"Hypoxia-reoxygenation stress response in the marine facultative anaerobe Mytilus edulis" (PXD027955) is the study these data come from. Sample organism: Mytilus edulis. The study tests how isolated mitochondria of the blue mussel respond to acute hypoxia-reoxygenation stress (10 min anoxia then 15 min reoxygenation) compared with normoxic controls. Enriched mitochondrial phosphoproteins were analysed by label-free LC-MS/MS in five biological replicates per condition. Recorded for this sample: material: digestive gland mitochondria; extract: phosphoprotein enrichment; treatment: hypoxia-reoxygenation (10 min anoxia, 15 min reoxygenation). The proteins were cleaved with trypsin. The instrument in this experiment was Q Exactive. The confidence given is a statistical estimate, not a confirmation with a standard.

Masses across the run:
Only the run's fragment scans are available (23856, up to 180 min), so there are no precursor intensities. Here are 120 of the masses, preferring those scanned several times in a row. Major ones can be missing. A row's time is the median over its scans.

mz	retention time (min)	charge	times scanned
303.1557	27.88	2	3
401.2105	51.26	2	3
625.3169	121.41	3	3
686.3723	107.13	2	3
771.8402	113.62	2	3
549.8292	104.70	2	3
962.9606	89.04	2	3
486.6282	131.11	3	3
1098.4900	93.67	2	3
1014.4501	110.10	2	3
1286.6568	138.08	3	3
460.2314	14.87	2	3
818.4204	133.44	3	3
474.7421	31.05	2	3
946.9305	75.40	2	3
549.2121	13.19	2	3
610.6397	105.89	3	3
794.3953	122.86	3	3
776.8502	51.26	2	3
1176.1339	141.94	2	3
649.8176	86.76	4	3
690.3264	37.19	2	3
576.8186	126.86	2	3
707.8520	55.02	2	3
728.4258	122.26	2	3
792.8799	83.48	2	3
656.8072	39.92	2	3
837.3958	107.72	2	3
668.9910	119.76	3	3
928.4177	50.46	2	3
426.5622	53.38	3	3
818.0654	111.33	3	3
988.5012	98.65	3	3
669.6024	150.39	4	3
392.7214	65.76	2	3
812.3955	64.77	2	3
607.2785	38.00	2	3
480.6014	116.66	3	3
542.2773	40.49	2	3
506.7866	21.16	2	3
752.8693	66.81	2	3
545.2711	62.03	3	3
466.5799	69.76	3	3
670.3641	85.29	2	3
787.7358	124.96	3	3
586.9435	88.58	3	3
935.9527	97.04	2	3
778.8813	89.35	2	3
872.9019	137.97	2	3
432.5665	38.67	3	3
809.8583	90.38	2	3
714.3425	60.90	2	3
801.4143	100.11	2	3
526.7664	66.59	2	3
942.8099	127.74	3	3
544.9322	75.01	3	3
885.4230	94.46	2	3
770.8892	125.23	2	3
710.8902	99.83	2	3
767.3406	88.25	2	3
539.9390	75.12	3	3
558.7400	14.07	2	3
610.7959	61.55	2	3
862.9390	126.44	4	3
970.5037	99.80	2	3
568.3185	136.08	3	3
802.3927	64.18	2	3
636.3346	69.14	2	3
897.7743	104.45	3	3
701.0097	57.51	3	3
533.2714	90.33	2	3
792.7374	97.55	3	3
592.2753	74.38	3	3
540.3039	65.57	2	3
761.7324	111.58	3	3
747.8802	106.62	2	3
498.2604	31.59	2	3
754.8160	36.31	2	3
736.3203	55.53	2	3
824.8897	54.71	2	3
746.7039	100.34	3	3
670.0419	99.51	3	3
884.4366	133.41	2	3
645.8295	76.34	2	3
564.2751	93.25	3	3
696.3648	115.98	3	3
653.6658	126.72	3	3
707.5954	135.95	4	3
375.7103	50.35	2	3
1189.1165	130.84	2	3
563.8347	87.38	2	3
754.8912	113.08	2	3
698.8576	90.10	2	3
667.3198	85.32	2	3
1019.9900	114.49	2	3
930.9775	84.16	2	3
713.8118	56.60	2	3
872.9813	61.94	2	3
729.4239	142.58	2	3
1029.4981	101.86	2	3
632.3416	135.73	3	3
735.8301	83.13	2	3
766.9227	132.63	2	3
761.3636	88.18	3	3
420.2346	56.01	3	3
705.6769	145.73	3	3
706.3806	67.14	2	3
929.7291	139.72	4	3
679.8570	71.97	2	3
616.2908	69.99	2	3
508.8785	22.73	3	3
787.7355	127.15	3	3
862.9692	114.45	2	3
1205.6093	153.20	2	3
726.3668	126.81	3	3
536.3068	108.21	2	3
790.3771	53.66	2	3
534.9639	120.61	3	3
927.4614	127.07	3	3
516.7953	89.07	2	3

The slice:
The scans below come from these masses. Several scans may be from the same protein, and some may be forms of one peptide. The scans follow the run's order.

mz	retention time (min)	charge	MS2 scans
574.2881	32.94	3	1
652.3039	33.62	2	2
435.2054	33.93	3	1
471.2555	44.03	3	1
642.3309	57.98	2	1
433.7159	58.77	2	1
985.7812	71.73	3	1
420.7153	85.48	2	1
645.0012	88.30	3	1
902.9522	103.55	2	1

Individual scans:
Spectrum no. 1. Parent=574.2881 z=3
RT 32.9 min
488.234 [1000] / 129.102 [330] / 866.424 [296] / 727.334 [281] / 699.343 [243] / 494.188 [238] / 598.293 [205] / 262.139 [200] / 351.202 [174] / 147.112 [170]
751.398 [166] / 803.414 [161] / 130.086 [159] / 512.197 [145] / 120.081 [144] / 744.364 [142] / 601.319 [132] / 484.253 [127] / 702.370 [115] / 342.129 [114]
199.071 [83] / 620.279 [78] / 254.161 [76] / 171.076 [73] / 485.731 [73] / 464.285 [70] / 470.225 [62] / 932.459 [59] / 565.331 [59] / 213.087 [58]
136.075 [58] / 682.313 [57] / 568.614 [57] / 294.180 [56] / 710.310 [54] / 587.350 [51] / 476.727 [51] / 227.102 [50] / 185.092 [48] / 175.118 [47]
Ions assigned:
147.112  y(1)
294.180  y(2)
351.202  y(3)
464.285  y(4)
565.331  y(5)
751.398  y(7)
866.424  y(8)
254.161  b(2)
484.253  b(4)
598.293  b(5)
727.334  b(6)
485.731  b(8)^2
129.102  y(1)-H2O
130.086  y(1)-NH3
710.310  b(6)-NH3
476.727  b(8)-H2O^2
620.279  b(11)-H2O^2
699.343  a(6)
568.614  precursor-NH3^3
120.081  imm F
Candidate sequences:
- RPTENEKDGETIGFK: 99%
Source protein: Protein 4.1 homolog,Cytoskeletal protein 4.1,Band 4.1-like protein 1,Band 4.1-like protein 2,Protein 4.1,Band 4.1-like protein 3 (MEDL_32026, A0A8S3SC82)

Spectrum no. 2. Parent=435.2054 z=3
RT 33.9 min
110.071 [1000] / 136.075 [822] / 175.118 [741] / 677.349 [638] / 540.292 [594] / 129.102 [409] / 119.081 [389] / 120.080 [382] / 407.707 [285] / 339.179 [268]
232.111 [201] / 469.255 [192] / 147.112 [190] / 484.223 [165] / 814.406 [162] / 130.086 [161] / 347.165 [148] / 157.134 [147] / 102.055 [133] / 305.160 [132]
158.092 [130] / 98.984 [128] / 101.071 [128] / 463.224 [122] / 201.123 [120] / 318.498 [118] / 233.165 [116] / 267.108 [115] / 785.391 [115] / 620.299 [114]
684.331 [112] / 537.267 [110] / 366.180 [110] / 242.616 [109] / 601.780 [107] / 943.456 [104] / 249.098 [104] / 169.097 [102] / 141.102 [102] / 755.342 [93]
Ions assigned:
175.118  y(1)
469.255  y(3)
540.292  y(4)
677.349  y(5)
339.179  y(5)^2
814.406  y(6)
407.707  y(6)^2
943.456  y(7)
601.780  y(9)^2
158.092  y(1)-NH3
305.160  y(2)-NH3
463.224  y(7)-H2O^2
249.098  int(EH-H2O)
267.108  int(EH)
366.180  int(VEH)
102.055  imm E
110.071  imm H
120.080  imm F
Candidate sequences:
- TC(cam)VEHHAFFR: 98%
Source protein: Protein 4.1 homolog,Cytoskeletal protein 4.1,Band 4.1-like protein 1,Band 4.1-like protein 2,Protein 4.1,Band 4.1-like protein 3 (MEDL_32026, A0A8S3SC82)

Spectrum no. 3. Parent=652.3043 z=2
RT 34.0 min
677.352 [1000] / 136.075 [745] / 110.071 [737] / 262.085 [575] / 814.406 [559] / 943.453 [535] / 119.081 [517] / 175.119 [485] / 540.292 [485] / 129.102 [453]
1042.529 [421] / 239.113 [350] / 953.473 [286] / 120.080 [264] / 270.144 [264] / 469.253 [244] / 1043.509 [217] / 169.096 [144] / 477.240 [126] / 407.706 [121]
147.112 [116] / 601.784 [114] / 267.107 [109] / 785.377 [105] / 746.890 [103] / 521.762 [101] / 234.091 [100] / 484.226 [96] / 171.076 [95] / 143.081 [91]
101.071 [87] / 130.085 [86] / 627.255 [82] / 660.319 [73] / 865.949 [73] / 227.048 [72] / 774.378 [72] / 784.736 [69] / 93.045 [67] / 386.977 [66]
Same neutral mass as scan 2, in a different charge state and at about the same time. Shared peaks include scan 2's y(1), y(3), y(4), y(5), y(6), y(6)^2, y(7) and y(9)^2.
Ions assigned:
175.119  y(1)
469.253  y(3)
540.292  y(4)
677.352  y(5)
814.406  y(6)
407.706  y(6)^2
943.453  y(7)
1042.529  y(8)
521.762  y(8)^2
601.784  y(9)^2
262.085  b(2)
627.255  b(5)
660.319  y(5)-NH3
234.091  a(2)
239.113  int(EH-CO)
267.107  int(EH)
110.071  imm H
120.080  imm F
Candidate sequences:
- TC(cam)VEHHAFFR: 99%
Source protein: Protein 4.1 homolog,Cytoskeletal protein 4.1,Band 4.1-like protein 1,Band 4.1-like protein 2,Protein 4.1,Band 4.1-like protein 3 (MEDL_32026, A0A8S3SC82)

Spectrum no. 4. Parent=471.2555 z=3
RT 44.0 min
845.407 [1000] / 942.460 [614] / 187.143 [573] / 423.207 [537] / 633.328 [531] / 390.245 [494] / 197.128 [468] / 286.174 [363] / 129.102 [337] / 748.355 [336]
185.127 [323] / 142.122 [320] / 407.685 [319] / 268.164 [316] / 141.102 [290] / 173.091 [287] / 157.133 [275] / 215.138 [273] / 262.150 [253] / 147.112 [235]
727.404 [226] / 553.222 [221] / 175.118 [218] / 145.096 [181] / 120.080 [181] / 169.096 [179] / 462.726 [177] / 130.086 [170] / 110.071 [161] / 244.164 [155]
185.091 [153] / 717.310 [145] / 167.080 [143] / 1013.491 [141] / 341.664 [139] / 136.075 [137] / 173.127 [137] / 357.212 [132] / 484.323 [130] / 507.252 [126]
Ions assigned:
147.112  y(1)
390.245  y(3)
633.328  y(6)
748.355  y(7)
845.407  y(8)
423.207  y(8)^2
942.460  y(9)
1013.491  y(10)
507.252  y(10)^2
215.138  b(2)
286.174  b(3)
129.102  y(1)-H2O
130.086  y(1)-NH3
462.726  y(9)-H2O^2
197.128  b(2)-H2O
268.164  b(3)-H2O
187.143  a(2)
141.102  int(AP-CO)
145.096  int(TA-CO)
157.133  int(AL-CO)
169.096  int(AP)
173.091  int(TA)
185.127  int(AL)
357.212  int(TALA)
553.222  int(PPDGAD)
Candidate sequences:
- ITALAPPDGADSRK: 99%
Source protein: Protein 4.1 homolog,Cytoskeletal protein 4.1,Band 4.1-like protein 1,Band 4.1-like protein 2,Protein 4.1,Band 4.1-like protein 3 (MEDL_32026, A0A8S3SC82)

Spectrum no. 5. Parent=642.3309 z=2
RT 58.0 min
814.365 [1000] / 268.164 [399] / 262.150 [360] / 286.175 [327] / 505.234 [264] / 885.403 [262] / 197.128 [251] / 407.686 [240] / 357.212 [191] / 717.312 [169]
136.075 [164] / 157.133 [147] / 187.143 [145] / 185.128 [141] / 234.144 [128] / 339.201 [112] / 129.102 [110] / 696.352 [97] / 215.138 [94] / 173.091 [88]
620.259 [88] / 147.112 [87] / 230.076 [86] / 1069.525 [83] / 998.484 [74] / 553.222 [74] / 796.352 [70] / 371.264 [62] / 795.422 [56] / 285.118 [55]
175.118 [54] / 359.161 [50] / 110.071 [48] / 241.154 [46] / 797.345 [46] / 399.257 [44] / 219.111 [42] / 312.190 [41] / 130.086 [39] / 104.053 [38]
Compared with scan 4, this peptide measures about 128.10 Da lighter. Shared peaks include that scan's b(2) and b(3). Shifted by that mass, divided by the ion's charge: scan 4's y(3) to 262.150 (y(2) here), y(6) to 505.234 (y(5) here), y(7) to 620.259 (y(6) here), y(8) to 717.312 (y(7) here), y(8)^2 to 359.161 (y(7)^2 here).
Ions assigned:
175.118  y(1)
262.150  y(2)
505.234  y(5)
620.259  y(6)
717.312  y(7)
359.161  y(7)^2
814.365  y(8)
407.686  y(8)^2
885.403  y(9)
998.484  y(10)
1069.525  y(11)
215.138  b(2)
286.175  b(3)
399.257  b(4)
796.352  y(8)-H2O
797.345  y(8)-NH3
197.128  b(2)-H2O
268.164  b(3)-H2O
187.143  a(2)
371.264  a(4)
157.133  int(AL-CO)
173.091  int(TA)
185.128  int(AL)
357.212  int(TALA)
553.222  int(PPDGAD)
Candidate sequences:
- ITALAPPDGADSR: 99%
Source protein: Protein 4.1 homolog,Cytoskeletal protein 4.1,Band 4.1-like protein 1,Band 4.1-like protein 2,Protein 4.1,Band 4.1-like protein 3 (MEDL_32026, A0A8S3SC82)

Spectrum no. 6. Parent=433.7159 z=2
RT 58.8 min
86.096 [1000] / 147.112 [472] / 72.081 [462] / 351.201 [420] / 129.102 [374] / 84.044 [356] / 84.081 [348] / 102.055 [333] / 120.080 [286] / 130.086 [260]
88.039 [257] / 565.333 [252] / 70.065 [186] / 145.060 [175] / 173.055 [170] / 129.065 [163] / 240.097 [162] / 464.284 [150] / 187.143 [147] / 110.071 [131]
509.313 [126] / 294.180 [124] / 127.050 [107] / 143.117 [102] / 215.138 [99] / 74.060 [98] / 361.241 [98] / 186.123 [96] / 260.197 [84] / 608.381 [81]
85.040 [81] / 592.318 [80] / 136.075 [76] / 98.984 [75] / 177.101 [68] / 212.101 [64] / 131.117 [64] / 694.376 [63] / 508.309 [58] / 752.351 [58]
Compared with scan 1, this peptide measures about 854.43 Da lighter. Recurring here: scan 1's y(1), y(2), y(3), y(4) and y(5).
Ions assigned:
147.112  y(1)
294.180  y(2)
351.201  y(3)
464.284  y(4)
565.333  y(5)
694.376  y(6)
173.055  b(2)
129.102  y(1)-H2O
130.086  y(1)-NH3
88.039  a(1)
145.060  a(2)
187.143  int(TI-CO)
215.138  int(TI)
74.060  imm T
84.044  imm E-H2O
84.081  imm K-NH3
86.096  imm L/I
102.055  imm E
120.080  imm F
Candidate sequences:
- DGETIGFK: 99%
Source protein: Protein 4.1 homolog,Cytoskeletal protein 4.1,Band 4.1-like protein 1,Band 4.1-like protein 2,Protein 4.1,Band 4.1-like protein 3 (MEDL_32026, A0A8S3SC82)

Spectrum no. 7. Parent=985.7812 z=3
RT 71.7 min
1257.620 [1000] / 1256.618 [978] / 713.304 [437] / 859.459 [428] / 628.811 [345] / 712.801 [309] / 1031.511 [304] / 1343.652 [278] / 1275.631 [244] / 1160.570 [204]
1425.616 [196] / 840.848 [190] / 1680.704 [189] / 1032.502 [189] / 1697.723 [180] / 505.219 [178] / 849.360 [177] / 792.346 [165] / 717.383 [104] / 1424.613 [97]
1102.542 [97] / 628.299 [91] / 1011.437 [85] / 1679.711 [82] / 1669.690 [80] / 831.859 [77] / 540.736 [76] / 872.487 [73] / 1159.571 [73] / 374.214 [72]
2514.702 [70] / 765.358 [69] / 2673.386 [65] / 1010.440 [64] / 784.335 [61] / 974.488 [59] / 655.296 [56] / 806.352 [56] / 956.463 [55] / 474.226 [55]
Ions assigned:
374.214  y(3)
717.383  y(6)
859.459  y(8)
974.488  y(9)
1031.511  y(10)
1102.542  y(11)
1159.571  y(12)
1256.618  y(13)
628.811  y(13)^2
1343.652  y(14)
474.226  b(4)
628.299  b(6)
765.358  b(7)
505.219  b(9)^2
540.736  b(10)^2
655.296  b(12)^2
1424.613  b(13)
712.801  b(13)^2
1697.723  b(15)
849.360  b(15)^2
956.463  y(9)-H2O
1679.711  b(15)-H2O
1680.704  b(15)-NH3
840.848  b(15)-NH3^2
713.304  b(13)^2+i
1160.570  y(12)+i
1257.620  y(13)+i
1425.616  b(13)+i
Candidate sequences:
- TDRTPGHEDATQDWSPGAGDAATLEAQR with an M+2 precursor: 99%
Source protein: Protein 4.1 homolog,Cytoskeletal protein 4.1,Band 4.1-like protein 1,Band 4.1-like protein 2,Protein 4.1,Band 4.1-like protein 3 (MEDL_32026, A0A8S3SC82)

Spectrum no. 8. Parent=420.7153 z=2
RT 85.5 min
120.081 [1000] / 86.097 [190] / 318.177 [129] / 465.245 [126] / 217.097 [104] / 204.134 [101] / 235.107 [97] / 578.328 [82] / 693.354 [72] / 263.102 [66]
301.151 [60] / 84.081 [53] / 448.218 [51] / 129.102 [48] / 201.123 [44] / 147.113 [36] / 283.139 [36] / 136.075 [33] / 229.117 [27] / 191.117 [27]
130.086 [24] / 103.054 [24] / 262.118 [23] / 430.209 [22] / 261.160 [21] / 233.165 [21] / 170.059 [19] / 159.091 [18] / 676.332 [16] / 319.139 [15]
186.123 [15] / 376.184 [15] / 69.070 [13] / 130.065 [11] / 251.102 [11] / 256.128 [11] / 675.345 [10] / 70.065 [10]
Ions assigned:
147.113  y(1)
204.134  y(2)
318.177  y(3)
465.245  y(4)
578.328  y(5)
693.354  y(6)
263.102  b(2)
376.184  b(3)
129.102  y(1)-H2O
130.086  y(1)-NH3
186.123  y(2)-H2O
301.151  y(3)-NH3
448.218  y(4)-NH3
675.345  y(6)-H2O
676.332  y(6)-NH3
235.107  a(2)
201.123  int(DI-CO)
229.117  int(DI)
233.165  int(IF-CO)
261.160  int(IF)
262.118  int(FN)
319.139  int(FNG)
84.081  imm K-NH3
86.097  imm L/I
120.081  imm F
Candidate sequences:
- FDIFNGK: 99%
Source protein: Protein 4.1 homolog,Cytoskeletal protein 4.1,Band 4.1-like protein 1,Band 4.1-like protein 2,Protein 4.1,Band 4.1-like protein 3 (MEDL_32026, A0A8S3SC82)

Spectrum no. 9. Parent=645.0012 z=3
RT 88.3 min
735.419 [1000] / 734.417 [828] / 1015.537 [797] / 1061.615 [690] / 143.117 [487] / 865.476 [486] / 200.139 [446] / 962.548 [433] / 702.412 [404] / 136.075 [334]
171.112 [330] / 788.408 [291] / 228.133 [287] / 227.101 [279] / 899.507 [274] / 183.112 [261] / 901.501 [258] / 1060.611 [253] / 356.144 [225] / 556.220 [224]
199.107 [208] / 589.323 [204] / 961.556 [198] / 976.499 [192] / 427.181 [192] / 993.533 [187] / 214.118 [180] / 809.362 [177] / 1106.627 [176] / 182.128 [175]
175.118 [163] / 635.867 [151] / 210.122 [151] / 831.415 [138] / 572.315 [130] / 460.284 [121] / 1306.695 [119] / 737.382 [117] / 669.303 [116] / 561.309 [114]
Ions assigned:
460.284  y(4)
589.323  y(5)
702.412  y(6)
865.476  y(7)
993.533  y(8)
1106.627  y(9)
1306.695  y(11)
831.415  y(14)^2
171.112  b(2)
976.499  y(8)-NH3
809.362  b(8)-H2O
143.117  a(2)
356.144  int(PEE)
427.181  int(PEEA)
556.220  int(PEEAE)
669.303  int(PEEAEL)
136.075  imm Y
Candidate sequences:
- GLTPEEAELQYLENAKK: 99%
Source protein: Protein 4.1 homolog,Cytoskeletal protein 4.1,Band 4.1-like protein 1,Band 4.1-like protein 2,Protein 4.1,Band 4.1-like protein 3 (MEDL_32026, A0A8S3SC82)

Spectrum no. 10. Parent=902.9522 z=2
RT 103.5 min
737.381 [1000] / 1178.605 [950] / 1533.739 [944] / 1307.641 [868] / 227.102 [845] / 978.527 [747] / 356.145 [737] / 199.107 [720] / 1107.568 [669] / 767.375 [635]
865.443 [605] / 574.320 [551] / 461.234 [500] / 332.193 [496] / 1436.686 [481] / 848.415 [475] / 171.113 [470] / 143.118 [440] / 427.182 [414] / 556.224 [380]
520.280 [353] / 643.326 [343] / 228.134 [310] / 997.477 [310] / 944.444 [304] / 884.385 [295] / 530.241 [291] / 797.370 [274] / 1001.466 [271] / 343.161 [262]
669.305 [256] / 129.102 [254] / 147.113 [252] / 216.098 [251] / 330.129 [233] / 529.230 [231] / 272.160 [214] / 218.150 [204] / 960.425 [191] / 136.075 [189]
Against scan 9, this peptide measures about 128.09 Da lighter. Recurring here: that scan's b(2). Shifted by that mass: that scan's y(4) to 332.193 (y(3) here), y(5) to 461.234 (y(4) here), y(6) to 574.320 (y(5) here), y(7) to 737.381 (y(6) here), y(8) to 865.443 (y(7) here).
Ions assigned:
147.113  y(1)
218.150  y(2)
332.193  y(3)
461.234  y(4)
574.320  y(5)
737.381  y(6)
865.443  y(7)
978.527  y(8)
1107.568  y(9)
1178.605  y(10)
1307.641  y(11)
1436.686  y(12)
1533.739  y(13)
767.375  y(13)^2
171.113  b(2)
272.160  b(3)
129.102  y(1)-H2O
848.415  y(7)-NH3
143.118  a(2)
199.107  int(TP)
227.102  int(PE)
330.129  int(EEA)
356.145  int(PEE)
427.182  int(PEEA)
556.224  int(PEEAE)
669.305  int(PEEAEL)
136.075  imm Y
Candidate sequences:
- GLTPEEAELQYLENAK: 99%
Source protein: Protein 4.1 homolog,Cytoskeletal protein 4.1,Band 4.1-like protein 1,Band 4.1-like protein 2,Protein 4.1,Band 4.1-like protein 3 (MEDL_32026, A0A8S3SC82)

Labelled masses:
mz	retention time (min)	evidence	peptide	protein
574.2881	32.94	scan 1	RPTENEKDGETIGFK	Protein 4.1 homolog,Cytoskeletal protein 4.1,Band 4.1-like protein 1,Band 4.1-like protein 2,Protein 4.1,Band 4.1-like protein 3 (A0A8S3SC82)
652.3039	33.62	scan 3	TC(cam)VEHHAFFR	Protein 4.1 homolog,Cytoskeletal protein 4.1,Band 4.1-like protein 1,Band 4.1-like protein 2,Protein 4.1,Band 4.1-like protein 3 (A0A8S3SC82)
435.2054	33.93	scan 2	TC(cam)VEHHAFFR	Protein 4.1 homolog,Cytoskeletal protein 4.1,Band 4.1-like protein 1,Band 4.1-like protein 2,Protein 4.1,Band 4.1-like protein 3 (A0A8S3SC82)
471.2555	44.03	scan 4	ITALAPPDGADSRK	Protein 4.1 homolog,Cytoskeletal protein 4.1,Band 4.1-like protein 1,Band 4.1-like protein 2,Protein 4.1,Band 4.1-like protein 3 (A0A8S3SC82)
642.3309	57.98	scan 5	ITALAPPDGADSR	Protein 4.1 homolog,Cytoskeletal protein 4.1,Band 4.1-like protein 1,Band 4.1-like protein 2,Protein 4.1,Band 4.1-like protein 3 (A0A8S3SC82)
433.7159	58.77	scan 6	DGETIGFK	Protein 4.1 homolog,Cytoskeletal protein 4.1,Band 4.1-like protein 1,Band 4.1-like protein 2,Protein 4.1,Band 4.1-like protein 3 (A0A8S3SC82)
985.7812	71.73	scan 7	TDRTPGHEDATQDWSPGAGDAATLEAQR with an M+2 precursor	Protein 4.1 homolog,Cytoskeletal protein 4.1,Band 4.1-like protein 1,Band 4.1-like protein 2,Protein 4.1,Band 4.1-like protein 3 (A0A8S3SC82)
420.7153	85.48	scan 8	FDIFNGK	Protein 4.1 homolog,Cytoskeletal protein 4.1,Band 4.1-like protein 1,Band 4.1-like protein 2,Protein 4.1,Band 4.1-like protein 3 (A0A8S3SC82)
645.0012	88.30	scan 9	GLTPEEAELQYLENAKK	Protein 4.1 homolog,Cytoskeletal protein 4.1,Band 4.1-like protein 1,Band 4.1-like protein 2,Protein 4.1,Band 4.1-like protein 3 (A0A8S3SC82)
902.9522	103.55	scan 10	GLTPEEAELQYLENAK	Protein 4.1 homolog,Cytoskeletal protein 4.1,Band 4.1-like protein 1,Band 4.1-like protein 2,Protein 4.1,Band 4.1-like protein 3 (A0A8S3SC82)

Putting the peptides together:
- Scans 1, 2, 3, 4, 5, 6, 7, 8, 9 and 10: 9 peptides of Protein 4.1 homolog,Cytoskeletal protein 4.1,Band 4.1-like protein 1,Band 4.1-like protein 2,Protein 4.1,Band 4.1-like protein 3 (MEDL_32026, A0A8S3SC82). These scans cover residues 318-324, 388-404, 460-474, 487-496, 616-643 and 718-731 of its 1837 residues.